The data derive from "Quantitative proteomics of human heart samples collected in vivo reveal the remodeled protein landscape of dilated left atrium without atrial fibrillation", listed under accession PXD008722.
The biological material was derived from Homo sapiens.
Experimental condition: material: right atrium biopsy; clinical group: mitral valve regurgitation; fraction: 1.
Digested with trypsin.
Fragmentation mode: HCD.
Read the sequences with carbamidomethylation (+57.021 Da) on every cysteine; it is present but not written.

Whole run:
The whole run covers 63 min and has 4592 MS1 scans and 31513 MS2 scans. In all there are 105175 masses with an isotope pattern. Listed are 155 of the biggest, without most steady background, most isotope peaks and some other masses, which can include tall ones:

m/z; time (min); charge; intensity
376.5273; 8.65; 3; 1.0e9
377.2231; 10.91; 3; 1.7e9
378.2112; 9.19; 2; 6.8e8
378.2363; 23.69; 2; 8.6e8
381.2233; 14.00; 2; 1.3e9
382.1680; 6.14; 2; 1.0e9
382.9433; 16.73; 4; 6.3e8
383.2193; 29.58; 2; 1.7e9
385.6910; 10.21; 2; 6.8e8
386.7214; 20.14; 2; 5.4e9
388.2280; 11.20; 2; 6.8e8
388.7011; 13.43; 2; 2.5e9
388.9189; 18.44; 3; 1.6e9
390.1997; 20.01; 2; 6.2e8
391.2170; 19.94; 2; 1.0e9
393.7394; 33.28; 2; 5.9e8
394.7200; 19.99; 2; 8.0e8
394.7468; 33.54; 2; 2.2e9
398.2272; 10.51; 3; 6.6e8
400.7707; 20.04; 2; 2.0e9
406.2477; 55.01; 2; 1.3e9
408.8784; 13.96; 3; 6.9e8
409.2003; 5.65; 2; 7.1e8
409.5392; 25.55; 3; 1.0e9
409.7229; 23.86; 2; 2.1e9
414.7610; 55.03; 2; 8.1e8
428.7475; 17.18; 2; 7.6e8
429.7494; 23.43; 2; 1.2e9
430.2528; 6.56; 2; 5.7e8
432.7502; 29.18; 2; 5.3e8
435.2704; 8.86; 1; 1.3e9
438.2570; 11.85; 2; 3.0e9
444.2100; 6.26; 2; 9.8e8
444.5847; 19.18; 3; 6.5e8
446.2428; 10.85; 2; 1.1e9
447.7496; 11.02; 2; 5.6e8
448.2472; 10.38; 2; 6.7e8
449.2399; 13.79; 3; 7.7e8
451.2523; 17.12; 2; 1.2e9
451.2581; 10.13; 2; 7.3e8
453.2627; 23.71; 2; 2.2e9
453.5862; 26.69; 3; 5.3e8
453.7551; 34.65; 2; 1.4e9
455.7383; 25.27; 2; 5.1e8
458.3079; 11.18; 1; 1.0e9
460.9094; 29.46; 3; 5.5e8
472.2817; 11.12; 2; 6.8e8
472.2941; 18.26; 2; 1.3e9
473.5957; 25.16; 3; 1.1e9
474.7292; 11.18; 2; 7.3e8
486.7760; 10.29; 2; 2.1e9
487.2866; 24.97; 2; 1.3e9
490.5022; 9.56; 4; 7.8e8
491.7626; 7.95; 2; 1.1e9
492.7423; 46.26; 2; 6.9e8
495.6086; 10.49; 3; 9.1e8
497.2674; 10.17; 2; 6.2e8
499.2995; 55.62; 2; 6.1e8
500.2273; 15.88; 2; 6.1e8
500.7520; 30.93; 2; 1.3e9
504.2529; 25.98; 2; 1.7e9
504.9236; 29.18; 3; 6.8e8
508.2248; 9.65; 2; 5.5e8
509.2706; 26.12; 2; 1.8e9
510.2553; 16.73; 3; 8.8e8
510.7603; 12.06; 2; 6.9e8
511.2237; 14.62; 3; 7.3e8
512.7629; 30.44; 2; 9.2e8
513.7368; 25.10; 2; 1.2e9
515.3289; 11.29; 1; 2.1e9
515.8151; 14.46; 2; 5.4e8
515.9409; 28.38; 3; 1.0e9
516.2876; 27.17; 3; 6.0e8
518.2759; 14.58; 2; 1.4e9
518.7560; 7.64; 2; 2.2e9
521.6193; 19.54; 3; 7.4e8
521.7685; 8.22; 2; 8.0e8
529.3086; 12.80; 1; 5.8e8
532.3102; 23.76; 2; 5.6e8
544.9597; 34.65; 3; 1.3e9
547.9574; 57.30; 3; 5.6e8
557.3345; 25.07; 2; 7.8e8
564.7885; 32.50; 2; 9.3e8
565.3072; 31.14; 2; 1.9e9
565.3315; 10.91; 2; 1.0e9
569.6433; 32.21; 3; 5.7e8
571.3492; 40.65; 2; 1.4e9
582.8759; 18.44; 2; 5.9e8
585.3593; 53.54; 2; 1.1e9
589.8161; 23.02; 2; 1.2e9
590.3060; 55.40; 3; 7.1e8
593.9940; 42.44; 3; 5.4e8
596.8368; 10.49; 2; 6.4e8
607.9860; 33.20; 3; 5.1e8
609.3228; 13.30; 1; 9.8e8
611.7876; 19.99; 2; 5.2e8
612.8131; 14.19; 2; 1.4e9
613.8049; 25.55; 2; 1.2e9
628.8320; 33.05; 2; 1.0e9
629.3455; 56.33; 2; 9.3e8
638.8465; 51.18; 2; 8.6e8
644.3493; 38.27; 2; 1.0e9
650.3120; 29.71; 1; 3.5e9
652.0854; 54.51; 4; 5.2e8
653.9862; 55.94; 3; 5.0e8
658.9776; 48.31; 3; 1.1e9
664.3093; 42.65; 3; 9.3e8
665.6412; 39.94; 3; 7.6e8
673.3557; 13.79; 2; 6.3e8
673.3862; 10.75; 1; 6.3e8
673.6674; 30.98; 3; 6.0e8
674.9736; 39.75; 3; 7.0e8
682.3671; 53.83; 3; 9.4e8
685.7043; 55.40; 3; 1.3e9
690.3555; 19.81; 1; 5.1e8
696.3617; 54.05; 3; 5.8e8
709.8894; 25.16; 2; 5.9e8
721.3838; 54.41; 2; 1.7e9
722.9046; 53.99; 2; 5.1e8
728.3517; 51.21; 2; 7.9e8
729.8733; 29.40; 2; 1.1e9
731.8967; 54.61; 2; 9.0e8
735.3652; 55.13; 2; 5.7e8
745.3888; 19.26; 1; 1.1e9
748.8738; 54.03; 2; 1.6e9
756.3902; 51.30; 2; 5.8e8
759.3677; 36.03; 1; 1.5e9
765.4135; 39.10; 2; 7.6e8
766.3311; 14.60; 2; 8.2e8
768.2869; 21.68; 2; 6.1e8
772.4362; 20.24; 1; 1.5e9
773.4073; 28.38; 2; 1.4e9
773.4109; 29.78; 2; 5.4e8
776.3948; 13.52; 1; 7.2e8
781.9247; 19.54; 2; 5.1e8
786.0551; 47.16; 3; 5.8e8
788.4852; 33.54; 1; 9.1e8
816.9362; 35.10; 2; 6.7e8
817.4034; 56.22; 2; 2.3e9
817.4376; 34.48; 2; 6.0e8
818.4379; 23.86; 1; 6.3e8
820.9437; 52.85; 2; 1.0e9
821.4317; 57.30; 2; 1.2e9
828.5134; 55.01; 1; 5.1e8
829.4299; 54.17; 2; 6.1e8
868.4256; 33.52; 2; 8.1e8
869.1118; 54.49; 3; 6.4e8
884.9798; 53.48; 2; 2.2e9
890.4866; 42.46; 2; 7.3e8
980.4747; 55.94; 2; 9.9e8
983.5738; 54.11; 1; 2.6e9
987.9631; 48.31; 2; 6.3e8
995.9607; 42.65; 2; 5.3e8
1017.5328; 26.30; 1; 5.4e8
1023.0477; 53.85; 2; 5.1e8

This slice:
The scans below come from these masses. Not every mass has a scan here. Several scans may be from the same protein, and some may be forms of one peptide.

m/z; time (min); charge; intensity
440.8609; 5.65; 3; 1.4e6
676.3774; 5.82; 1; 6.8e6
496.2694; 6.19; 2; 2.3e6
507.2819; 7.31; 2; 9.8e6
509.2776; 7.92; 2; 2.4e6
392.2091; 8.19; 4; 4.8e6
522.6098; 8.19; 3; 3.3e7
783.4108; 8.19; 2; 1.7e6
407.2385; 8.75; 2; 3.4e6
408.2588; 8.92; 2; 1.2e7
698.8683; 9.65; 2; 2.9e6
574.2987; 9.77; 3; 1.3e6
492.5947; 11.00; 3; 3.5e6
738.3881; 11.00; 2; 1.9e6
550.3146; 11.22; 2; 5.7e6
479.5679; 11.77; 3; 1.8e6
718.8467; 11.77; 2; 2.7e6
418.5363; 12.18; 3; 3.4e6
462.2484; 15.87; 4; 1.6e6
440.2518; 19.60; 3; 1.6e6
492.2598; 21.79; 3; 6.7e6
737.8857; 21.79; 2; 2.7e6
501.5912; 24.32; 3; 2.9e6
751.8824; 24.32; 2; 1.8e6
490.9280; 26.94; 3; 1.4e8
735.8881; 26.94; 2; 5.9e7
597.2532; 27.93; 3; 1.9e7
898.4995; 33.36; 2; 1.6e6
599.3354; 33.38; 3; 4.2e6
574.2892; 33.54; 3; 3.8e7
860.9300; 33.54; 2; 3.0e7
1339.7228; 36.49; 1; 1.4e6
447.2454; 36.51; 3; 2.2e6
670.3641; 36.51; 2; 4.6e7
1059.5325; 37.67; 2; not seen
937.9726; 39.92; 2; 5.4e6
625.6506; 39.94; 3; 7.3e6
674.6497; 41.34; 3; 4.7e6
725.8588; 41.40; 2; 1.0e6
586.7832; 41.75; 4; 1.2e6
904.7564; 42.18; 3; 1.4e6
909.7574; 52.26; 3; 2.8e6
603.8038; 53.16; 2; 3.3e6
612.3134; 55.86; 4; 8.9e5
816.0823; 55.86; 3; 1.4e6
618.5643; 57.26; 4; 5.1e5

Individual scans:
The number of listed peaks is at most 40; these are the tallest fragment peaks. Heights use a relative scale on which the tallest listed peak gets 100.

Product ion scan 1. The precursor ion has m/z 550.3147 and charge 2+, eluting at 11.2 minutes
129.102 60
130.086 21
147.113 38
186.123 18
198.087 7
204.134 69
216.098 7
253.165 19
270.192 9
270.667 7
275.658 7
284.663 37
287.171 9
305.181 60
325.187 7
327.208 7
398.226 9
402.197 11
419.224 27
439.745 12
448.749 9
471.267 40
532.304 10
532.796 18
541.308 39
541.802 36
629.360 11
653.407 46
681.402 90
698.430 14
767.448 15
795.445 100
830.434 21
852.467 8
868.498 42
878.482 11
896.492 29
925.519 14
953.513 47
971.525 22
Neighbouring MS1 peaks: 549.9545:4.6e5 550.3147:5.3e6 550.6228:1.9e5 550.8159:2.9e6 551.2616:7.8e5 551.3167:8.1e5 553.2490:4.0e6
Fragment matches:
mz,ion
147.113,y1
204.134,y2
305.181,y3
419.224,y4
532.304,y5
629.360,y6
830.434,y9
270.192,b2
471.267,b5
284.663,b6²⁺
681.402,b7
795.445,b8
398.226,b8²⁺
896.492,b9
448.749,b9²⁺
953.513,b10
129.102,y1-H2O
130.086,y1-NH3
186.123,y2-H2O
287.171,y3-H2O
402.197,y4-NH3
253.165,b2-NH3
275.658,b6-H2O²⁺
878.482,b9-H2O
439.745,b9-H2O²⁺
653.407,a7
767.448,a8
868.498,a9
925.519,a10
541.308,precursor-H2O²⁺
541.802,precursor-NH3²⁺
198.087,internal NT-H2O
216.098,internal NT
325.187,internal PLN
Assignment: LRGGSPLNTGK (prob. 0.99)

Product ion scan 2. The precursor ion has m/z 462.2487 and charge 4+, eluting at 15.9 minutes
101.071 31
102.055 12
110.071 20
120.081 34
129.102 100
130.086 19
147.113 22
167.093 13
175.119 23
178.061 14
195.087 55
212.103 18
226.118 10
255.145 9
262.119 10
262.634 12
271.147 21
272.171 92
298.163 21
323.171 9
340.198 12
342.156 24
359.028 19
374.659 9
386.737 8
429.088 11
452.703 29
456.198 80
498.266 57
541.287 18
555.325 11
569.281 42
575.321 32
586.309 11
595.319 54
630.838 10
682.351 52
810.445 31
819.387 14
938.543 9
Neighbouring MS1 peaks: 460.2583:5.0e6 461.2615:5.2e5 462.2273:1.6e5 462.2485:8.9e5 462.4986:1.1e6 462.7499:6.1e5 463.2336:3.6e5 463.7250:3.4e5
Fragment matches:
mz,ion
175.119,y1
272.171,y2
498.266,y4
595.319,y5
298.163,y5²⁺
682.351,y6
810.445,y7
938.543,y8
575.321,y10²⁺
195.087,b2
342.156,b3
456.198,b4
569.281,b5
255.145,y2-NH3
630.838,y11-NH3²⁺
167.093,a2
541.287,a5
212.103,internal PN
226.118,internal QP
262.119,internal FN
340.198,internal PNK
555.325,internal PNKKS
101.071,Imm-Q
102.055,Imm-E
110.071,Imm-H
120.081,Imm-F
Assignment: GHFNIQPNKKSPPEPR (prob. 0.99)

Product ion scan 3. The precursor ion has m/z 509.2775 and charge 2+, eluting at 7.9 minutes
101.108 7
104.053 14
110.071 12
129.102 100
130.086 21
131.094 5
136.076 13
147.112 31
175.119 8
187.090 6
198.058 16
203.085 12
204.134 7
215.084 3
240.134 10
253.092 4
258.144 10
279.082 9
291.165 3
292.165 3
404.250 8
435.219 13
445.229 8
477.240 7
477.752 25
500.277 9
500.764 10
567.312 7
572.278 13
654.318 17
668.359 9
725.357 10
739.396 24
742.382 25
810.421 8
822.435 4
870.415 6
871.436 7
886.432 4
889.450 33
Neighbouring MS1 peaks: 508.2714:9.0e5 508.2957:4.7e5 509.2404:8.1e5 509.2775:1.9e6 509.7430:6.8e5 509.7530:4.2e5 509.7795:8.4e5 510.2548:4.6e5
Fragment matches:
mz,ion
147.112,y1
204.134,y2
291.165,y3
435.219,y5
572.278,y6
742.382,y8
889.450,y9
445.229,y9²⁺
871.436,b9
129.102,y1-H2O
130.086,y1-NH3
725.357,y8-NH3
101.108,a1
500.764,precursor-NH3²⁺
110.071,Imm-H
Assignment: KFGLHGSSGK (prob. 0.99)

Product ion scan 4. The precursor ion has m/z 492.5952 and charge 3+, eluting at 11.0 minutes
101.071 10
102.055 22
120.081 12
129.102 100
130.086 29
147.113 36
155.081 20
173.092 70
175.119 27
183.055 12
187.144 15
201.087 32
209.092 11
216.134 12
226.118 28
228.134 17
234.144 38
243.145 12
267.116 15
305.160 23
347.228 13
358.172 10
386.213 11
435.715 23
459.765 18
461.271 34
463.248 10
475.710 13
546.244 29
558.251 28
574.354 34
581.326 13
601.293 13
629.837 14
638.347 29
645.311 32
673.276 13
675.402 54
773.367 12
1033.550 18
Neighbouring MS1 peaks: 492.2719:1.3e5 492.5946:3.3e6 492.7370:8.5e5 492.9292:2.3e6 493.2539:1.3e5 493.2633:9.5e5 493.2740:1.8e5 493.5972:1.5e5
Fragment matches:
mz,ion
147.113,y1
234.144,y2
347.228,y3
461.271,y4
574.354,y5
675.402,y6
459.765,y8²⁺
1033.550,y9
581.326,y10²⁺
638.347,y11²⁺
201.087,b2
558.251,b5
673.276,b6
129.102,y1-H2O
130.086,y1-NH3
216.134,y2-H2O
629.837,y11-NH3²⁺
173.092,a2
228.134,internal LN
243.145,internal NK
358.172,internal NKD
102.055,Imm-E
Assignment: AENKDDKTLNLSK (prob. 0.99)

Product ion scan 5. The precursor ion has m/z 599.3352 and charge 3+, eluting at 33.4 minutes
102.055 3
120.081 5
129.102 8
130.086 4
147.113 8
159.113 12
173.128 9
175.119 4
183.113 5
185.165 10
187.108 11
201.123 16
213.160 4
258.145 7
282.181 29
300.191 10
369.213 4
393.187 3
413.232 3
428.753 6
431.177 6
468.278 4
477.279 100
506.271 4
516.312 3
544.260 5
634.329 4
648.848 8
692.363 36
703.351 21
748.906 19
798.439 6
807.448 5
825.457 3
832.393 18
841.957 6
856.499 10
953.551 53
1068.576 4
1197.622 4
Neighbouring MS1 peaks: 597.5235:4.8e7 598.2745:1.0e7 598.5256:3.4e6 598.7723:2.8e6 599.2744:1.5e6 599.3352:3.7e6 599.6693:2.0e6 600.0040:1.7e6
Fragment matches:
mz,ion
147.113,y1
856.499,y8
428.753,y8²⁺
953.551,y9
477.279,y9²⁺
1068.576,y10
1197.622,y11
648.848,y12²⁺
692.363,y13²⁺
748.906,y14²⁺
798.439,y15²⁺
841.957,y16²⁺
201.123,b2
300.191,b3
129.102,y1-H2O
130.086,y1-NH3
468.278,y9-H2O²⁺
183.113,b2-H2O
282.181,b3-H2O
173.128,a2
159.113,internal SV-CO
185.165,internal VI-CO
187.108,internal SV
213.160,internal VI
431.177,internal SVED
102.055,Imm-E
Assignment: LSVISVEDPPQRTAGVK (prob. 0.99)

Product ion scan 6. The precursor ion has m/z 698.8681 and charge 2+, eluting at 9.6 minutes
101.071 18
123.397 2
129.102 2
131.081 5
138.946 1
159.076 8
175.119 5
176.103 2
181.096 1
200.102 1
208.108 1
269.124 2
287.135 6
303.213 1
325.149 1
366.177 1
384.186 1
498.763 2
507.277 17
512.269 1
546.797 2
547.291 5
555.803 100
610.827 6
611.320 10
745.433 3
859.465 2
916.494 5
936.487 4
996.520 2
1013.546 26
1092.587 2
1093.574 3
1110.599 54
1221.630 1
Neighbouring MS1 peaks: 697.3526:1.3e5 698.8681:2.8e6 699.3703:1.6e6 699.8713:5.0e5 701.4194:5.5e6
Fragment matches:
mz,ion
175.119,y1
303.213,y2
745.433,y6
859.465,y7
916.494,y8
1013.546,y9
507.277,y9²⁺
1110.599,y10
555.803,y10²⁺
159.076,b2
287.135,b3
384.186,b4
996.520,y9-NH3
498.763,y9-NH3²⁺
1092.587,y10-H2O
1093.574,y10-NH3
546.797,y10-H2O²⁺
547.291,y10-NH3²⁺
1221.630,y11-NH3
610.827,y11-H2O²⁺
611.320,y11-NH3²⁺
269.124,b3-H2O
366.177,b4-H2O
131.081,a2
200.102,internal AQ
101.071,Imm-Q
Assignment: SAQPPGNSQNIKR (prob. 0.99)

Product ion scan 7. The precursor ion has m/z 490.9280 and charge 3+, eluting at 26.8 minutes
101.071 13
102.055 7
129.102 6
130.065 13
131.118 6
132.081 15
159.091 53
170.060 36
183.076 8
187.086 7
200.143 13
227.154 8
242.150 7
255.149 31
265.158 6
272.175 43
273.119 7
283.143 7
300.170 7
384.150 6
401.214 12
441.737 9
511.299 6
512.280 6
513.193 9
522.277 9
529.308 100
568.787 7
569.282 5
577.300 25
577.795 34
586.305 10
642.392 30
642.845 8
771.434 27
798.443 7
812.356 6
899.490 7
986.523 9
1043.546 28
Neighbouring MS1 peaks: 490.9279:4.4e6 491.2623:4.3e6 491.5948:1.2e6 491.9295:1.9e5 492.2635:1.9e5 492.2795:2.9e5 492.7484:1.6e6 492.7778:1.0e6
Fragment matches:
mz,ion
529.308,y4
265.158,y4²⁺
642.392,y5
771.434,y6
899.490,y7
986.523,y8
1043.546,y9
522.277,y9²⁺
586.305,y10²⁺
642.845,y11²⁺
300.170,b2
129.102,y1-H2O
511.299,y4-H2O
512.280,y4-NH3
441.737,y7-NH3²⁺
577.300,y10-H2O²⁺
577.795,y10-NH3²⁺
812.356,b7-NH3
272.175,a2
242.150,internal LQ
273.119,internal QGS
101.071,Imm-Q
102.055,Imm-E
159.091,Imm-W
Assignment: WLQGSQELPREK (prob. 0.99)

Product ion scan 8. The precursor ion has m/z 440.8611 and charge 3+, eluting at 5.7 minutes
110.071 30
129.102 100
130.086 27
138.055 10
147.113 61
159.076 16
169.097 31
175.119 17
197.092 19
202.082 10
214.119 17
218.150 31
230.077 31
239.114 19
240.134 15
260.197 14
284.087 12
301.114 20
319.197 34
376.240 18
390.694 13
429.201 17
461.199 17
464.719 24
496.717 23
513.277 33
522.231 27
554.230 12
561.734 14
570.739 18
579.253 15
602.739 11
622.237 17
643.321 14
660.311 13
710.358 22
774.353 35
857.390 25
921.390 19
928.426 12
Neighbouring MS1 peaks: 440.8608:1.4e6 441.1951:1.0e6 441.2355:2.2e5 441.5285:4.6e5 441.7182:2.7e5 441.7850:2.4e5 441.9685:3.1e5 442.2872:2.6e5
Fragment matches:
mz,ion
147.113,y1
218.150,y2
319.197,y3
513.277,y5
660.311,y6
774.353,y7
921.390,y8
461.199,y8²⁺
496.717,y9²⁺
554.230,y10²⁺
214.119,b2
129.102,y1-H2O
130.086,y1-NH3
710.358,y7-CH4SO
857.390,y8-CH4SO
429.201,y8-CH4SO²⁺
928.426,y9-CH4SO
464.719,y9-CH4SO²⁺
522.231,y10-CH4SO²⁺
602.739,y11-NH3²⁺
197.092,b2-NH3
202.082,internal ND-CO
230.077,internal ND
239.114,internal HT
301.114,internal NDA
110.071,Imm-H
Assignment: VNDAM[Oxidation]NM[Oxidation]GHTAK (prob. 0.99)

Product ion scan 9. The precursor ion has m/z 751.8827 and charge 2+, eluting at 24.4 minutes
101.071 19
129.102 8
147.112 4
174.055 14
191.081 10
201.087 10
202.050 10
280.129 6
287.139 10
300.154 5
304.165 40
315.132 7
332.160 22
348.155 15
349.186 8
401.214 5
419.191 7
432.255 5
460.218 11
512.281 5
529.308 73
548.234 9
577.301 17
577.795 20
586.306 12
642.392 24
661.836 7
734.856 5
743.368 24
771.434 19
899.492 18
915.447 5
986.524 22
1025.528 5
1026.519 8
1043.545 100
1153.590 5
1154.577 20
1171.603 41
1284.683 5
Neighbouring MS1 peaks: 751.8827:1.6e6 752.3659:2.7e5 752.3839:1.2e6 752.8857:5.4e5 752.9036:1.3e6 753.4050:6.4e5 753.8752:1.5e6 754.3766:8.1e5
Relative to scan 7, this peptide measures about 31.99 Da heavier. Recurring here: that scan's y4, y5, y6, y7, y8, y9 and y10²⁺. Shifted by that mass: that scan's b2 to 332.160.
Fragment matches:
mz,ion
147.112,y1
432.255,y3
529.308,y4
642.392,y5
771.434,y6
899.492,y7
986.524,y8
1043.545,y9
1171.603,y10
586.306,y10²⁺
1284.683,y11
332.160,b2
460.218,b3
129.102,y1-H2O
512.281,y4-NH3
1025.528,y9-H2O
1026.519,y9-NH3
1153.590,y10-H2O
1154.577,y10-NH3
577.301,y10-H2O²⁺
577.795,y10-NH3²⁺
191.081,a1
304.165,a2
743.368,precursor-NH3²⁺
101.071,Imm-Q
Assignment: W[Dioxidation]LQGSQELPREK (prob. 0.90)

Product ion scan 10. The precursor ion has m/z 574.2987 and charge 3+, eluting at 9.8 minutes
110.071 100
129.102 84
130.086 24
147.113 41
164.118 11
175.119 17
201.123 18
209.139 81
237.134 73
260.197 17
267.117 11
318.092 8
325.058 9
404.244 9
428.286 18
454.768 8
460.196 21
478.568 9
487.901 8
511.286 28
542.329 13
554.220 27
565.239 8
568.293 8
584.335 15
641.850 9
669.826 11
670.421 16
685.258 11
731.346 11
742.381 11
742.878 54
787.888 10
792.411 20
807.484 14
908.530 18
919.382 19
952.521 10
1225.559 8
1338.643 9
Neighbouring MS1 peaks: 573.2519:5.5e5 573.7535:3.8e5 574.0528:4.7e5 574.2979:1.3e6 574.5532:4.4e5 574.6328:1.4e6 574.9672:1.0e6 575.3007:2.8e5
Fragment matches:
mz,ion
147.113,y1
260.197,y2
428.286,y4
542.329,y5
670.421,y6
807.484,y7
404.244,y7²⁺
908.530,y8
454.768,y8²⁺
584.335,y10²⁺
641.850,y11²⁺
742.878,y13²⁺
792.411,y14²⁺
237.134,b2
554.220,b5
685.258,b6
731.346,b13²⁺
787.888,b14²⁺
129.102,y1-H2O
130.086,y1-NH3
209.139,a2
568.293,precursor-H2O³⁺
318.092,internal SDD
110.071,Imm-H
Assignment: HVSDDMKTHKNPALK (prob. 0.99)

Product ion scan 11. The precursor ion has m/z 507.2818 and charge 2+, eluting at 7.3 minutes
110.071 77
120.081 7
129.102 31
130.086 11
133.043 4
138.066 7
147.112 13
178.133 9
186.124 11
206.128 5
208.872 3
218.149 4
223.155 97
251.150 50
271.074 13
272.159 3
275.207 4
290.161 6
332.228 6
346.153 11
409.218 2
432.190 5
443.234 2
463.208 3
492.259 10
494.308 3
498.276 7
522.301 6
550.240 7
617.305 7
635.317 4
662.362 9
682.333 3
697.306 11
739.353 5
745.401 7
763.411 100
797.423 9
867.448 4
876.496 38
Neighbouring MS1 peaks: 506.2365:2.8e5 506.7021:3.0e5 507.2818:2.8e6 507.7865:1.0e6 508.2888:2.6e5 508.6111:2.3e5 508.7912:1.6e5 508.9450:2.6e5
Fragment matches:
mz,ion
147.112,y1
275.207,y2
332.228,y3
492.259,y4
662.362,y6
763.411,y7
876.496,y8
251.150,b2
409.218,b4
522.301,b5
682.333,b6
739.353,b7
867.448,b8
129.102,y1-H2O
130.086,y1-NH3
745.401,y7-H2O
223.155,a2
494.308,a5
498.276,precursor-H2O²⁺
186.124,internal GK
272.159,internal ITG
346.153,internal CGK
432.190,internal TGLC
110.071,Imm-H
133.043,Imm-C(cam)
Assignment: HITGLCGKK (prob. 0.99)

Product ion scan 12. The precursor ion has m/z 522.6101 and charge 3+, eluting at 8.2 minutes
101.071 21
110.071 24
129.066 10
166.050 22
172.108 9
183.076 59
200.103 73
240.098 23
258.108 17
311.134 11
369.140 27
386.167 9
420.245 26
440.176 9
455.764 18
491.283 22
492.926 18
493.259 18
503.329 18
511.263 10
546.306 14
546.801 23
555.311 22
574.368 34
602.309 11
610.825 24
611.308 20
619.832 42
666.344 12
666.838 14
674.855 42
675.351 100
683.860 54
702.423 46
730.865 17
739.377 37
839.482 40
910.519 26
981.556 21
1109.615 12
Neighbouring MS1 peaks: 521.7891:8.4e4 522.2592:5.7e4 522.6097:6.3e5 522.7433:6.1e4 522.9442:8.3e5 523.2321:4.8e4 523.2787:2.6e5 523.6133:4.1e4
Fragment matches:
mz,ion
503.329,y4
574.368,y5
702.423,y6
839.482,y7
420.245,y7²⁺
910.519,y8
455.764,y8²⁺
981.556,y9
491.283,y9²⁺
1109.615,y10
555.311,y10²⁺
619.832,y11²⁺
683.860,y12²⁺
200.103,b2
546.306,y10-H2O²⁺
546.801,y10-NH3²⁺
610.825,y11-H2O²⁺
674.855,y12-H2O²⁺
675.351,y12-NH3²⁺
739.377,y13-NH3²⁺
183.076,b2-NH3
311.134,b3-NH3
440.176,b4-NH3
172.108,a2
240.098,internal QE-H2O
258.108,internal QE
386.167,internal QQE
101.071,Imm-Q
110.071,Imm-H
Assignment: AQQEQAAHQASLRK (prob. 0.99)

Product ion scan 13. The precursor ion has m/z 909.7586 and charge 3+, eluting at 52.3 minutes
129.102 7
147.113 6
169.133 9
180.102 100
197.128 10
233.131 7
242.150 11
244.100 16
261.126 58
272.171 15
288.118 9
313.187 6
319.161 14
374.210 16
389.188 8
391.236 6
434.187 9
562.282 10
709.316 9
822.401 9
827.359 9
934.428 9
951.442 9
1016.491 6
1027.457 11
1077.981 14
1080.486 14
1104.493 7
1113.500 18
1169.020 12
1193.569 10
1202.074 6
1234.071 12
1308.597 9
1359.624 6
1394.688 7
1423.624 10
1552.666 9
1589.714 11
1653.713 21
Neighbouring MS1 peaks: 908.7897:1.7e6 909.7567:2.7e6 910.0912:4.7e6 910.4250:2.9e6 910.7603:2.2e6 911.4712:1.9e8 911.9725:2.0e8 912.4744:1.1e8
Fragment matches:
mz,ion
147.113,y1
319.161,y3
434.187,y4
562.282,y5
709.316,y6
822.401,y7
951.442,y8
1080.486,y9
1193.569,y10
1308.597,y11
1423.624,y12
1552.666,y13
1653.713,y14
827.359,y14²⁺
934.428,y16²⁺
1027.457,y18²⁺
1077.981,y19²⁺
1113.500,y20²⁺
1234.071,y22²⁺
261.126,b2
374.210,b3
129.102,y1-H2O
1016.491,y9-CH4SO
1359.624,y12-CH4SO
1589.714,y14-CH4SO
1104.493,y20-H2O²⁺
1169.020,y21-NH3²⁺
1202.074,y22-CH4SO²⁺
197.128,b2-CH4SO
233.131,a2
242.150,internal LQ
288.118,internal TGE
313.187,internal LQA
Assignment: IM[Oxidation]LQATGETITEDDIEELM[Oxidation]KDGDK (prob. 0.99)

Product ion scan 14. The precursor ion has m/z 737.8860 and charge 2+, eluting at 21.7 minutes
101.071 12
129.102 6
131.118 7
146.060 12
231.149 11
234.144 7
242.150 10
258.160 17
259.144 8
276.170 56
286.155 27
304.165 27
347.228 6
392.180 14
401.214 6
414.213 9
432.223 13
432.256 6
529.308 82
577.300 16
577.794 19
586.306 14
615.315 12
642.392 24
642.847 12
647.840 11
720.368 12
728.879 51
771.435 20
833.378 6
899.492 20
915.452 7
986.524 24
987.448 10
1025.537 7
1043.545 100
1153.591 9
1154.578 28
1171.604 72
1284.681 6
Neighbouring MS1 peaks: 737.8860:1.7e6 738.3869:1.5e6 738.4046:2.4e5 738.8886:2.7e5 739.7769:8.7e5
Compared with scan 7, this peptide measures about 4.00 Da heavier. The peaks in common include that scan's y4, y5, y6, y7, y8, y9, y10²⁺ and y11²⁺. Moved by the same mass: scan 7's b2 to 304.165.
Fragment matches:
mz,ion
432.256,y3
529.308,y4
642.392,y5
771.435,y6
899.492,y7
986.524,y8
1043.545,y9
1171.604,y10
586.306,y10²⁺
1284.681,y11
642.847,y11²⁺
304.165,b2
432.223,b3
833.378,b7
129.102,y1-H2O
1025.537,y9-H2O
1153.591,y10-H2O
1154.578,y10-NH3
577.300,y10-H2O²⁺
577.794,y10-NH3²⁺
286.155,b2-H2O
414.213,b3-H2O
276.170,a2
728.879,precursor-H2O²⁺
242.150,internal LQ
101.071,Imm-Q
Assignment: W[Trp->Kynurenin]LQGSQELPREK (prob. 0.90)

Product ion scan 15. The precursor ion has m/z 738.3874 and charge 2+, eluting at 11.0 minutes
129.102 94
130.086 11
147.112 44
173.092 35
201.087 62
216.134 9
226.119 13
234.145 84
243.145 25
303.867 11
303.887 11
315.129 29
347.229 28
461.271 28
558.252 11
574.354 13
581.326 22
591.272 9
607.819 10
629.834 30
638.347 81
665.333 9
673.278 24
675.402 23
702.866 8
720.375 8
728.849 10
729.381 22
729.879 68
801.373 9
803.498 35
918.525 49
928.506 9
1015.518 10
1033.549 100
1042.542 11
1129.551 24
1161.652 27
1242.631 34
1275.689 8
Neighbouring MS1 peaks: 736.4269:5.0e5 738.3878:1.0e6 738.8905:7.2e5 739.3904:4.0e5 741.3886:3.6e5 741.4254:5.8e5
The same neutral mass as scan 4, in a different charge state and at about the same time. The peaks in common include that scan's y2, y3, y4, y5, y6, y9, y10²⁺ and y11²⁺.
Fragment matches:
mz,ion
147.112,y1
234.145,y2
347.229,y3
461.271,y4
574.354,y5
675.402,y6
803.498,y7
918.525,y8
1033.549,y9
1161.652,y10
581.326,y10²⁺
1275.689,y11
638.347,y11²⁺
702.866,y12²⁺
201.087,b2
315.129,b3
558.252,b5
673.278,b6
801.373,b7
1129.551,b10
1242.631,b11
665.333,b12²⁺
129.102,y1-H2O
130.086,y1-NH3
216.134,y2-H2O
629.834,y11-NH3²⁺
173.092,a2
729.381,precursor-H2O²⁺
729.879,precursor-NH3²⁺
243.145,internal NK
Assignment: AENKDDKTLNLSK (prob. 0.99)

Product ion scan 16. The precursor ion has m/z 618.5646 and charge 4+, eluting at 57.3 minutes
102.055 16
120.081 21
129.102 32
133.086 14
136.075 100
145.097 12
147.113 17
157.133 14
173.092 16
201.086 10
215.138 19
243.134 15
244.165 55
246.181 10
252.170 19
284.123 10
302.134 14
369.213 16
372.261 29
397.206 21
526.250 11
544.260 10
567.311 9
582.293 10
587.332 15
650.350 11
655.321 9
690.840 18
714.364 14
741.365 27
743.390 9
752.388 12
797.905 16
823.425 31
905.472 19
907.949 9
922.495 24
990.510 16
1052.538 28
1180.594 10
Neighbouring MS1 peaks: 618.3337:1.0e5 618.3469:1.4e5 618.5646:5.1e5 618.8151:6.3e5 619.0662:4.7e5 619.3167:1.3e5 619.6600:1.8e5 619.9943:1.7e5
Fragment matches:
mz,ion
147.113,y1
244.165,y2
372.261,y3
905.472,y7
1052.538,y8
1180.594,y9
655.321,y10²⁺
690.840,y11²⁺
741.365,y12²⁺
797.905,y13²⁺
907.949,y15²⁺
302.134,b3
544.260,b5
714.364,b7
990.510,b9
129.102,y1-H2O
582.293,y9-NH3²⁺
284.123,b3-H2O
397.206,b4-H2O
526.250,b5-H2O
102.055,a1
145.097,internal TA-CO
173.092,internal TA
201.086,internal AE
215.138,internal LT
243.134,internal IE
120.081,Imm-F
136.075,Imm-Y
Assignment: ETAIELGYLTAEQFDEW[Trp->Kynurenin]VKPK (prob. 0.85)

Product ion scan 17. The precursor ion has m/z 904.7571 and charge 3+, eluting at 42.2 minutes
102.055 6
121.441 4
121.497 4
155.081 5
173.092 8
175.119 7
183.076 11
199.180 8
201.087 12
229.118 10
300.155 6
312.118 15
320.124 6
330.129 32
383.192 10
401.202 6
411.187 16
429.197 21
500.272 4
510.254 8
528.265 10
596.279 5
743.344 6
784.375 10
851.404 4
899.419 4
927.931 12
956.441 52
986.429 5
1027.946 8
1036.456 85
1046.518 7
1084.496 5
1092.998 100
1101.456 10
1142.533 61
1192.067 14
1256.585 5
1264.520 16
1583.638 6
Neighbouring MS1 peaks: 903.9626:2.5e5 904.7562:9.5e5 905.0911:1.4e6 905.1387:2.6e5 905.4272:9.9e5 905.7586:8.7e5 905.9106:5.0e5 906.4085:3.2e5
Fragment matches:
mz,ion
175.119,y1
784.375,y13²⁺
899.419,y15²⁺
927.931,y16²⁺
956.441,y17²⁺
1036.456,y18²⁺
1092.998,y19²⁺
1142.533,y20²⁺
1192.067,y21²⁺
1256.585,y22²⁺
201.087,b2
330.129,b3
429.197,b4
528.265,b5
1046.518,y8-NH3
1027.946,y18-NH3²⁺
183.076,b2-H2O
312.118,b3-H2O
411.187,b4-H2O
510.254,b5-H2O
102.055,a1
173.092,a2
401.202,a4
500.272,a5
229.118,internal EV
300.155,internal AEV
Assignment: EAEVVLCGGTESMSQAPYCVRNVR (prob. 0.90)

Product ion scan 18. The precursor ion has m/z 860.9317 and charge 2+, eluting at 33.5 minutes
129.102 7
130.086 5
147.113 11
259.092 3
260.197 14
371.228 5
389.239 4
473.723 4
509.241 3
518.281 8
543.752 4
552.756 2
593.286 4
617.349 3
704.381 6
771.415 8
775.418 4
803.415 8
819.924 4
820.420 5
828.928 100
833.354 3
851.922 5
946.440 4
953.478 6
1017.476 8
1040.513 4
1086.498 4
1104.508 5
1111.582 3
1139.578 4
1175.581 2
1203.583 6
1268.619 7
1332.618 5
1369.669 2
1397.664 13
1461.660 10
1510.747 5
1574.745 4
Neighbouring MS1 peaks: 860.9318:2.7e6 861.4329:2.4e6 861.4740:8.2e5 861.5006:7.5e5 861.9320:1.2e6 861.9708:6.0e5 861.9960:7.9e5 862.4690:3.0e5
Fragment matches:
mz,ion
147.113,y1
260.197,y2
389.239,y3
518.281,y4
617.349,y5
704.381,y6
775.418,y7
803.415,y14²⁺
833.354,b7
946.440,b8
473.723,b8²⁺
1017.476,b9
509.241,b9²⁺
1104.508,b10
552.756,b10²⁺
1203.583,b11
1332.618,b12
1461.660,b13
1574.745,b14
129.102,y1-H2O
130.086,y1-NH3
371.228,y3-H2O
771.415,y14-CH4SO²⁺
953.478,b9-CH4SO
1040.513,b10-CH4SO
1086.498,b10-H2O
543.752,b10-H2O²⁺
1139.578,b11-CH4SO
593.286,b11-H2O²⁺
1268.619,b12-CH4SO
1397.664,b13-CH4SO
1510.747,b14-CH4SO
1175.581,a11
828.928,precursor-CH4SO²⁺
851.922,precursor-H2O²⁺
259.092,internal EE
Assignment: DRM[Oxidation]VNSNLASVEELK (prob. 0.99)

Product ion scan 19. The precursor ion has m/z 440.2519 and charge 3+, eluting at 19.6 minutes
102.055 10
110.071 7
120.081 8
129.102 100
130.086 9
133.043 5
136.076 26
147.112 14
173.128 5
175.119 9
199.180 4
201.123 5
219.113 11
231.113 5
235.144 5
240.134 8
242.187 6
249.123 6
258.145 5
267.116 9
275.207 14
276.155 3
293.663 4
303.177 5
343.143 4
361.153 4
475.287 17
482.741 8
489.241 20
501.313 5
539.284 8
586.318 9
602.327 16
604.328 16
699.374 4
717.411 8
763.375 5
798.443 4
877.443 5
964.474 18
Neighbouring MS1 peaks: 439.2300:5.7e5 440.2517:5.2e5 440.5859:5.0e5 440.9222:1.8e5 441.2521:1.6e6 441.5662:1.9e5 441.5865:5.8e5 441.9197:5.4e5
Fragment matches:
mz,ion
147.112,y1
275.207,y2
475.287,y4
604.328,y5
717.411,y6
877.443,y7
964.474,y8
482.741,y8²⁺
539.284,y9²⁺
242.187,b2
602.327,b5
129.102,y1-H2O
130.086,y1-NH3
586.318,y5-H2O
293.663,y5-H2O²⁺
343.143,internal ISC-H2O
361.153,internal ISC
102.055,Imm-E
133.043,Imm-C(cam)
Assignment: LKISCLEAEKK (prob. 0.99)

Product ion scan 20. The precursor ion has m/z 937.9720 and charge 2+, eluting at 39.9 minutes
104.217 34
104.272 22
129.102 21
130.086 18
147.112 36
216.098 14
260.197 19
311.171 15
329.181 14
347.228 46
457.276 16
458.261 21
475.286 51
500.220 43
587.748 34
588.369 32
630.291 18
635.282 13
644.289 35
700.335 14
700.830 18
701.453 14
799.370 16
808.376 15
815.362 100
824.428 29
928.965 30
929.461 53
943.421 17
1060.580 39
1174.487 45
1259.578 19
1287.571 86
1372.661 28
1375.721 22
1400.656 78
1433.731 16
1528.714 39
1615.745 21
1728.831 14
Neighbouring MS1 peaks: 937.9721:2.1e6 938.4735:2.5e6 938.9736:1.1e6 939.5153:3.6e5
Fragment matches:
mz,ion
147.112,y1
260.197,y2
347.228,y3
475.286,y4
588.369,y5
701.453,y6
1060.580,y9
1375.721,y12
500.220,b5
700.335,b7
815.362,b8
943.421,b9
1174.487,b11
587.748,b11²⁺
1287.571,b12
644.289,b12²⁺
1400.656,b13
700.830,b13²⁺
1528.714,b14
1615.745,b15
808.376,b15²⁺
1728.831,b16
129.102,y1-H2O
130.086,y1-NH3
457.276,y4-H2O
458.261,y4-NH3
635.282,b12-H2O²⁺
799.370,b15-H2O²⁺
1259.578,a12
1372.661,a13
928.965,precursor-H2O²⁺
929.461,precursor-NH3²⁺
216.098,internal QS
311.171,internal IQS-H2O
329.181,internal IQS
Assignment: GNRGDSIDQCALIQSIK (prob. 0.99)

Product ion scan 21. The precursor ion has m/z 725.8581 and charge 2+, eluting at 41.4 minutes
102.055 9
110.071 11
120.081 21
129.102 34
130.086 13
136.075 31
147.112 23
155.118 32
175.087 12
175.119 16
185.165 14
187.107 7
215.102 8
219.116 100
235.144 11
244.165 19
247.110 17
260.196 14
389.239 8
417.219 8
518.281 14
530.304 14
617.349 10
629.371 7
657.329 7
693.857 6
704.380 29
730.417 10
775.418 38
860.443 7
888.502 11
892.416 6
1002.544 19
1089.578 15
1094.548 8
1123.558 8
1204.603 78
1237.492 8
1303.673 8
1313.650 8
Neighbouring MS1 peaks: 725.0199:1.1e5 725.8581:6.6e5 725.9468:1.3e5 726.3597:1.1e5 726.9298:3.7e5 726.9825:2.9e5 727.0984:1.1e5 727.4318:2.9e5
Compared with scan 18, this peptide measures about 270.15 Da lighter. Recurring here: scan 18's y1, y2, y3, y4, y5, y6 and y7.
Fragment matches:
mz,ion
147.112,y1
260.196,y2
389.239,y3
518.281,y4
617.349,y5
704.380,y6
775.418,y7
888.502,y8
1002.544,y9
1089.578,y10
1204.603,y11
1303.673,y12
247.110,b2
129.102,y1-H2O
130.086,y1-NH3
219.116,a2
693.857,precursor-CH4SO²⁺
187.107,internal SV
215.102,internal VN[Deamidated]
102.055,Imm-E
Assignment: M[Oxidation]VN[Deamidated]SNLASVEELK (prob. 0.99)

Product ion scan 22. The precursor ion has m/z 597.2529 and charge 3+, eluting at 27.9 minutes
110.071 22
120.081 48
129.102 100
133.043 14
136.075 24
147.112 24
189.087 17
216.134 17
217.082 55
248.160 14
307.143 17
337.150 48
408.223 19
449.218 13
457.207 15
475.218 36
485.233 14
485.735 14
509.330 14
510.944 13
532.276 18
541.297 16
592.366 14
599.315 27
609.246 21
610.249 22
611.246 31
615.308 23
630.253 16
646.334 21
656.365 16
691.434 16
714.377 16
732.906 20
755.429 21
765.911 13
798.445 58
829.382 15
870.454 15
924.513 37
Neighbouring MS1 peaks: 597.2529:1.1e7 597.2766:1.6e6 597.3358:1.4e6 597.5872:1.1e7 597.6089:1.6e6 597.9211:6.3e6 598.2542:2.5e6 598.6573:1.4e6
Fragment matches: no assignments
Assignment: unidentified

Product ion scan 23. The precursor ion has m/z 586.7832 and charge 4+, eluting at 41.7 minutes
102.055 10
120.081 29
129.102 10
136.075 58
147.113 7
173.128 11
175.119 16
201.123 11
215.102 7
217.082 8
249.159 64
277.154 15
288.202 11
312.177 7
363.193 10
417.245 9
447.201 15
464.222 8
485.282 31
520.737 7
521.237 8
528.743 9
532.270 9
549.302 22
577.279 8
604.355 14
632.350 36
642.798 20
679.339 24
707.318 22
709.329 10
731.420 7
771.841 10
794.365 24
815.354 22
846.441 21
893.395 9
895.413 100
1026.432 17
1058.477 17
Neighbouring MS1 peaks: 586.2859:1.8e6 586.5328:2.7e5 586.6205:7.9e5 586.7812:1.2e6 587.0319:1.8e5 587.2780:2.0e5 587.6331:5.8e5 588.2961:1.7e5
Fragment matches:
mz,ion
175.119,y1
312.177,y2
363.193,y5²⁺
464.222,y7²⁺
528.743,y8²⁺
642.798,y10²⁺
707.318,y11²⁺
771.841,y12²⁺
815.354,y13²⁺
215.102,b2
102.055,Imm-E
Assignment: VDSLVSLSEEDLESDQREHR isolated at M+1 (prob. 0.99)

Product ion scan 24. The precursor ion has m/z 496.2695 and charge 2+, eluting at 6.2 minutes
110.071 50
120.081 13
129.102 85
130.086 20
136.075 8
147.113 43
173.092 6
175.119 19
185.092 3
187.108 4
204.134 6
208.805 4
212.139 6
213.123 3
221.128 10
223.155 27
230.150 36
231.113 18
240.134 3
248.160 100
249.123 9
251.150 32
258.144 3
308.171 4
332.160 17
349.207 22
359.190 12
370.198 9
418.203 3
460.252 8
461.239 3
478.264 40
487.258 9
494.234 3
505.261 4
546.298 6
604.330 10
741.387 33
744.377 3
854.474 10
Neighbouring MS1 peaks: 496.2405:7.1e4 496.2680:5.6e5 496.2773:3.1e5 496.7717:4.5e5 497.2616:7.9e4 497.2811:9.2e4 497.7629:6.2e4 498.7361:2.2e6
Fragment matches:
mz,ion
147.113,y1
248.160,y2
505.261,y4
604.330,y5
741.387,y6
854.474,y7
251.150,b2
308.171,b5²⁺
744.377,b6
129.102,y1-H2O
130.086,y1-NH3
230.150,y2-H2O
359.190,y3-H2O
370.198,b3-H2O
223.155,a2
494.234,internal HVQE
110.071,Imm-H
Assignment: HLHVQETK (prob. 0.99)

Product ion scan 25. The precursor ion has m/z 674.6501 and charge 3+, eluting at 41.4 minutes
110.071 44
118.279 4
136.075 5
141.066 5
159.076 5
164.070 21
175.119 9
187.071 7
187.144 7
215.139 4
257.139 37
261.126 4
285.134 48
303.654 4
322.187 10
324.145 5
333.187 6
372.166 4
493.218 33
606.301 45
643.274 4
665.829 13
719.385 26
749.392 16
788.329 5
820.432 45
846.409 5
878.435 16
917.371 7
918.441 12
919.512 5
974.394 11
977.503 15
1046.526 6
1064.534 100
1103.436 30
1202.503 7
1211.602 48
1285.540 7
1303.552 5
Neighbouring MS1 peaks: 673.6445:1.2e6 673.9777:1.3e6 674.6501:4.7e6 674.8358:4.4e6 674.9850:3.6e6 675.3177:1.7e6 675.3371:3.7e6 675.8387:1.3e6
Fragment matches:
mz,ion
175.119,y1
333.187,y3
493.218,y4
606.301,y5
303.654,y5²⁺
719.385,y6
820.432,y7
846.409,y14²⁺
918.441,y16²⁺
187.071,b2
974.394,b9
1103.436,b10
1202.503,b11
1303.552,b12
1285.540,b12-H2O
643.274,b12-H2O²⁺
159.076,a2
Assignment: ADGSWREGDEVTLICSAR (prob. 0.99)
Likely interfering peptide: HFSVEGQLEFR (2+, m/z 674.84): b2 285.134, y2 322.187, b3 372.166, y6 749.392, y7 878.435, y8 977.503, y9 1064.534, y10 1211.602

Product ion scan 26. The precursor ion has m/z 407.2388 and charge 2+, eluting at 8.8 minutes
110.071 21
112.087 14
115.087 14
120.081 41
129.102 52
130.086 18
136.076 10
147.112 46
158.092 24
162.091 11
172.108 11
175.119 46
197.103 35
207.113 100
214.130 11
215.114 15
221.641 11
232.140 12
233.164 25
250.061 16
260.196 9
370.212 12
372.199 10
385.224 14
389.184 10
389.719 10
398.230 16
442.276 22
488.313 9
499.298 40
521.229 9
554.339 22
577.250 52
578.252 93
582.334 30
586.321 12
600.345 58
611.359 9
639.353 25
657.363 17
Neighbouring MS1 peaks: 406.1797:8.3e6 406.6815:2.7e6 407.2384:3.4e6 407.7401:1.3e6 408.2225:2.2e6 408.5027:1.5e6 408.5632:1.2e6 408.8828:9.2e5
Fragment matches:
mz,ion
175.119,y1
232.140,y2
442.276,y4
221.641,y4²⁺
499.298,y5
600.345,y6
214.130,b2
372.199,b4
582.334,b6
639.353,b7
158.092,y1-NH3
215.114,y2-NH3
370.212,y7-NH3²⁺
197.103,b2-NH3
554.339,a6
611.359,a7
398.230,precursor-H2O²⁺
112.087,Imm-R-NH3
Assignment: GRTGPLGR (prob. 0.99)

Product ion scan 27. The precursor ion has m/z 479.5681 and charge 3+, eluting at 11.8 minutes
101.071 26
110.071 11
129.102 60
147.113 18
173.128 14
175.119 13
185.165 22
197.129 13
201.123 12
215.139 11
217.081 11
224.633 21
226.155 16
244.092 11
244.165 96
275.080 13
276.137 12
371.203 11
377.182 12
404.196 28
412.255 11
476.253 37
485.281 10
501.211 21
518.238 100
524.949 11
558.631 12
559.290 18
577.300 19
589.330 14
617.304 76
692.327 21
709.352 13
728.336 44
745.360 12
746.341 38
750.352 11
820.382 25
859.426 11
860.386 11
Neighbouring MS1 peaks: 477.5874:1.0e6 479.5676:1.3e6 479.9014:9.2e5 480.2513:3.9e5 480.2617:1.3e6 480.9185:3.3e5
Fragment matches:
mz,ion
147.113,y1
244.165,y2
404.196,y3
518.238,y4
617.304,y5
745.360,y6
860.386,y7
276.137,b2
377.182,b3
476.253,b4
577.300,b5
692.327,b6
820.382,b7
129.102,y1-H2O
226.155,y2-H2O
501.211,y4-NH3
728.336,y6-NH3
412.255,b4-CH4SO
559.290,b5-H2O
173.128,internal TV-CO
201.123,internal TV
217.081,internal TD
244.092,internal DQ
275.080,internal NC
101.071,Imm-Q
Assignment: KM[Oxidation]TVTDQVNCPK (prob. 0.99)

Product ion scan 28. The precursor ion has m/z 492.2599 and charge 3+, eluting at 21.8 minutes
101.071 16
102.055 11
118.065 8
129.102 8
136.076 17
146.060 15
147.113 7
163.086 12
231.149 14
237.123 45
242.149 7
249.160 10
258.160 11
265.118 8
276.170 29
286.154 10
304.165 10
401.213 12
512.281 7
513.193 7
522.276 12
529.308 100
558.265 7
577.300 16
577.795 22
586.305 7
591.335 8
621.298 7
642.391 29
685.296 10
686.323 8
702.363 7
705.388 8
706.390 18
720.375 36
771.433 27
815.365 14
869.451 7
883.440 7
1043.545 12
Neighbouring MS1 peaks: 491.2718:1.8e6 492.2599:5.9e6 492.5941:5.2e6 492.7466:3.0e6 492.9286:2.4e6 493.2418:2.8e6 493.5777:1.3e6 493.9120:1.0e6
The same neutral mass as scan 14, in a different charge state and at about the same time. Recurring here: that scan's b2, y4, y5, y6, y9 and y10²⁺.
Fragment matches:
mz,ion
147.113,y1
529.308,y4
642.391,y5
771.433,y6
1043.545,y9
522.276,y9²⁺
586.305,y10²⁺
304.165,b2
129.102,y1-H2O
512.281,y4-NH3
577.300,y10-H2O²⁺
577.795,y10-NH3²⁺
286.154,b2-H2O
558.265,b5-H2O
686.323,b6-H2O
815.365,b7-H2O
163.086,a1
276.170,a2
242.149,internal LQ
101.071,Imm-Q
102.055,Imm-E
Assignment: W[Trp->Kynurenin]LQGSQELPREK (prob. 0.90)

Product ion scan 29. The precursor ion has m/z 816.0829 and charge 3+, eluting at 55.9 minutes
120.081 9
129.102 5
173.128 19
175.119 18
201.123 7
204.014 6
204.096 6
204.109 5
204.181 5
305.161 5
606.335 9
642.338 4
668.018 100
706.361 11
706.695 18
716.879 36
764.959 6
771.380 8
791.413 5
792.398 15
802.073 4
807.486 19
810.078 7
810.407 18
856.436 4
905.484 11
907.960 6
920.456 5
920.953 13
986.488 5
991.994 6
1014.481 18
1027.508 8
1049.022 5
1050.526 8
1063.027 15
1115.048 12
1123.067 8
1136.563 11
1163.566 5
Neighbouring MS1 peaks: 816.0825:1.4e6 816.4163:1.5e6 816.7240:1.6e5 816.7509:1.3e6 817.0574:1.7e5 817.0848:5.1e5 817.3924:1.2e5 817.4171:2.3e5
Fragment matches:
mz,ion
175.119,y1
606.335,y6
792.398,y8
905.484,y9
1163.566,y11
716.879,y13²⁺
706.361,y19³⁺
201.123,b2
1014.481,b9
642.338,b11²⁺
771.380,b13²⁺
856.436,b15²⁺
920.953,b16²⁺
991.994,b18²⁺
1027.508,b19²⁺
1063.027,b20²⁺
1136.563,b21²⁺
305.161,y2-NH3
907.960,y16-NH3²⁺
1050.526,y19-NH3²⁺
1115.048,y20-NH3²⁺
173.128,a2
986.488,a9
810.078,precursor-H2O³⁺
810.407,precursor-NH3³⁺
120.081,Imm-F
706.695,y19³⁺ iso1
Assignment: SLEDGLNRELREELGEAAAAFR (prob. 0.99)

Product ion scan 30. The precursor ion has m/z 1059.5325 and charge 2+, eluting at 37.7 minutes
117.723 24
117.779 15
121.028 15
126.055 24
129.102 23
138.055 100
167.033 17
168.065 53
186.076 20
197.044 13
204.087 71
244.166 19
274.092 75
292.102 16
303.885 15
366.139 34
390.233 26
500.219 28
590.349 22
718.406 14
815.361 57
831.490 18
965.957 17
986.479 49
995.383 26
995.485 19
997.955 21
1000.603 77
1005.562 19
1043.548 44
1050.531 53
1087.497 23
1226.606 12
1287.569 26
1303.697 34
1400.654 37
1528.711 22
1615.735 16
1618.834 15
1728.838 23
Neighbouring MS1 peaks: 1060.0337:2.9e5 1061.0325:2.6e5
Relative to scan 20, this peptide measures about 243.12 Da heavier. Shared peaks include that scan's b5, b8, b12, b13, b14, b15 and b16. Shifted by that mass: scan 20's y1 to 390.233 (y3 here), y3 to 590.349 (y5 here), y4 to 718.406 (y6 here), y5 to 831.490 (y7 here), y9 to 1303.697 (y11 here).
Fragment matches:
mz,ion
390.233,y3
590.349,y5
718.406,y6
831.490,y7
1303.697,y11
1618.834,y14
500.219,b5
815.361,b8
1287.569,b12
1400.654,b13
1528.711,b14
1615.735,b15
1728.838,b16
986.479,b18²⁺
129.102,y1-H2O
1050.531,precursor-H2O²⁺
Assignment: GNRGDSIDQCALIQSIKDK (prob. 0.90)

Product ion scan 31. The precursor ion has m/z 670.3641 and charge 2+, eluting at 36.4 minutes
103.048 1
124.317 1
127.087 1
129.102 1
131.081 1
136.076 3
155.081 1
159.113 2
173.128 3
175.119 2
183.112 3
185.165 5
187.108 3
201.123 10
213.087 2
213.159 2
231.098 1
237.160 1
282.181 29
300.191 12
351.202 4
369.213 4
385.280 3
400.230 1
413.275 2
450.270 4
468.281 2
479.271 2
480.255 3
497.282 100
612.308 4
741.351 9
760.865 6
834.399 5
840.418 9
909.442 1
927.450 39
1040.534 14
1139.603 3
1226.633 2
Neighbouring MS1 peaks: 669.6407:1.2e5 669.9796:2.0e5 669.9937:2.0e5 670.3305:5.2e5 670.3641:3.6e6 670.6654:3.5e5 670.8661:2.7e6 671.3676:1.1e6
Relative to scan 5, the neutral mass is about 456.27 Da lighter. The peaks in common include that scan's b2 and b3. Shifted by that mass: that scan's y8 to 400.230 (y3 here), y9 to 497.282 (y4 here), y10 to 612.308 (y5 here), y11 to 741.351 (y6 here).
Fragment matches:
mz,ion
175.119,y1
400.230,y3
497.282,y4
612.308,y5
741.351,y6
840.418,y7
927.450,y8
1040.534,y9
1139.603,y10
1226.633,y11
201.123,b2
300.191,b3
413.275,b4
479.271,y4-H2O
480.255,y4-NH3
909.442,y8-H2O
183.112,b2-H2O
282.181,b3-H2O
173.128,a2
385.280,a4
159.113,internal SV-CO
185.165,internal VI-CO
187.108,internal SV
213.087,internal DP
213.159,internal VI
Assignment: LSVISVEDPPQR (prob. 0.99)

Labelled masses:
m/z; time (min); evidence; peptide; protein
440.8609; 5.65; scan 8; VNDAM[Oxidation]NM[Oxidation]GHTAK; COQ9
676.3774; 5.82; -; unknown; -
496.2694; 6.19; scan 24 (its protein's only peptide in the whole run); HLHVQETK; RAF1 (rests on one peptide)
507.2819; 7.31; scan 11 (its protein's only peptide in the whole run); HITGLCGKK; MRPS18C (rests on one peptide)
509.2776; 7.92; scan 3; KFGLHGSSGK; EXOC1
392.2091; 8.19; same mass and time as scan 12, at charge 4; AQQEQAAHQASLRK; TACC2
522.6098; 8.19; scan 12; AQQEQAAHQASLRK; TACC2
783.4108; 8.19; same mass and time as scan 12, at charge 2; AQQEQAAHQASLRK; TACC2
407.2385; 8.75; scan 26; GRTGPLGR; COL6A3
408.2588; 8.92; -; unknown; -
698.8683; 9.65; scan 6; SAQPPGNSQNIKR; TACC2
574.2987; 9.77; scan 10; HVSDDMKTHKNPALK; CAP1
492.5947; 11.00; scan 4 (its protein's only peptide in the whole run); AENKDDKTLNLSK; TRARG1 (rests on one peptide)
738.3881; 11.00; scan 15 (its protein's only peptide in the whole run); AENKDDKTLNLSK; TRARG1 (rests on one peptide)
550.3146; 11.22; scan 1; LRGGSPLNTGK; COL6A3
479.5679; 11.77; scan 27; KM[Oxidation]TVTDQVNCPK; APOD
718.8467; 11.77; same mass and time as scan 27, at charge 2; KM[Oxidation]TVTDQVNCPK; APOD
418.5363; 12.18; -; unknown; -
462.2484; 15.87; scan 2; GHFNIQPNKKSPPEPR; CYB5R1
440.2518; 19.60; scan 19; LKISCLEAEKK; EXOC1 (or a close relative)
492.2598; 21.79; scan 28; W[Trp->Kynurenin]LQGSQELPREK; IGHA1 (or a close relative)
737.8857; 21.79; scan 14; W[Trp->Kynurenin]LQGSQELPREK; IGHA1 (or a close relative)
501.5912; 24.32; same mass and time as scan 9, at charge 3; W[Dioxidation]LQGSQELPREK; IGHA1 (or a close relative)
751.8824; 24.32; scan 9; W[Dioxidation]LQGSQELPREK; IGHA1 (or a close relative)
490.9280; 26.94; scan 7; WLQGSQELPREK; IGHA1 (or a close relative)
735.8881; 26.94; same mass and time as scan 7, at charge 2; WLQGSQELPREK; IGHA1 (or a close relative)
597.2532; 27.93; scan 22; unknown; -
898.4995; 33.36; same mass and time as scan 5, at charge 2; LSVISVEDPPQRTAGVK; ETFB
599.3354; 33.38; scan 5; LSVISVEDPPQRTAGVK; ETFB
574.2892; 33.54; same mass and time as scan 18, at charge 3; DRM[Oxidation]VNSNLASVEELK; PDHA1
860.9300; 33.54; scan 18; DRM[Oxidation]VNSNLASVEELK; PDHA1
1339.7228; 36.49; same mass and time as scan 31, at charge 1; LSVISVEDPPQR; ETFB
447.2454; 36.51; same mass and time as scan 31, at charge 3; LSVISVEDPPQR; ETFB
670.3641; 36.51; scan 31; LSVISVEDPPQR; ETFB
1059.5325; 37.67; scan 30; GNRGDSIDQCALIQSIKDK; COL6A3
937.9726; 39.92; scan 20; GNRGDSIDQCALIQSIK; COL6A3
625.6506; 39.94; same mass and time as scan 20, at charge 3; GNRGDSIDQCALIQSIK; COL6A3
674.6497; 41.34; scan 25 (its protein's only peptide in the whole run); ADGSWREGDEVTLICSAR; BCAM (rests on one peptide)
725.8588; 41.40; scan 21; M[Oxidation]VN[Deamidated]SNLASVEELK; PDHA1
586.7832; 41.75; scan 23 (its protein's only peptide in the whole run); VDSLVSLSEEDLESDQREHR isolated at M+1; AKAP13 (rests on one peptide)
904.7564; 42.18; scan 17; EAEVVLCGGTESMSQAPYCVRNVR; ACAA2
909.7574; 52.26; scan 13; IM[Oxidation]LQATGETITEDDIEELM[Oxidation]KDGDK; TNNC1
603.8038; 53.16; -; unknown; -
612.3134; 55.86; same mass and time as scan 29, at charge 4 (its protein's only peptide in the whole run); SLEDGLNRELREELGEAAAAFR; NUDT16 (rests on one peptide)
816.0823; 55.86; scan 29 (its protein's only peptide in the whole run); SLEDGLNRELREELGEAAAAFR; NUDT16 (rests on one peptide)
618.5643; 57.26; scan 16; ETAIELGYLTAEQFDEW[Trp->Kynurenin]VKPK; FH

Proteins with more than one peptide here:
- Scans 1, 20, 26 and 30: 4 peptides of Collagen alpha-3(VI) chain (COL6A3, P12111). These scans cover residues 1508-1518, 2264-2271 and 2368-2386 of its 3177 residues.
- Scans 3 and 19: 2 peptides of Isoform 2 of Exocyst complex component 1 (EXOC1, Q9NV70-2). These scans cover residues 442-451 and 728-738 of its 879 residues. 1 of the peptides could also come from a close relative.
- Scans 5 and 31: 2 peptides of Electron transfer flavoprotein subunit beta (ETFB, P38117). These scans cover residues 222-238 of its 255 residues.
- Scans 6 and 12: 2 peptides of Transforming acidic coiled-coil-containing protein 2 (TACC2, O95359). These scans cover residues 21-33 and 2899-2912 of its 2948 residues.
- Scans 18 and 21: 2 peptides of Pyruvate dehydrogenase E1 component subunit alpha, somatic form, mitochondrial (PDHA1, P08559). These scans cover residues 322-336 of its 390 residues.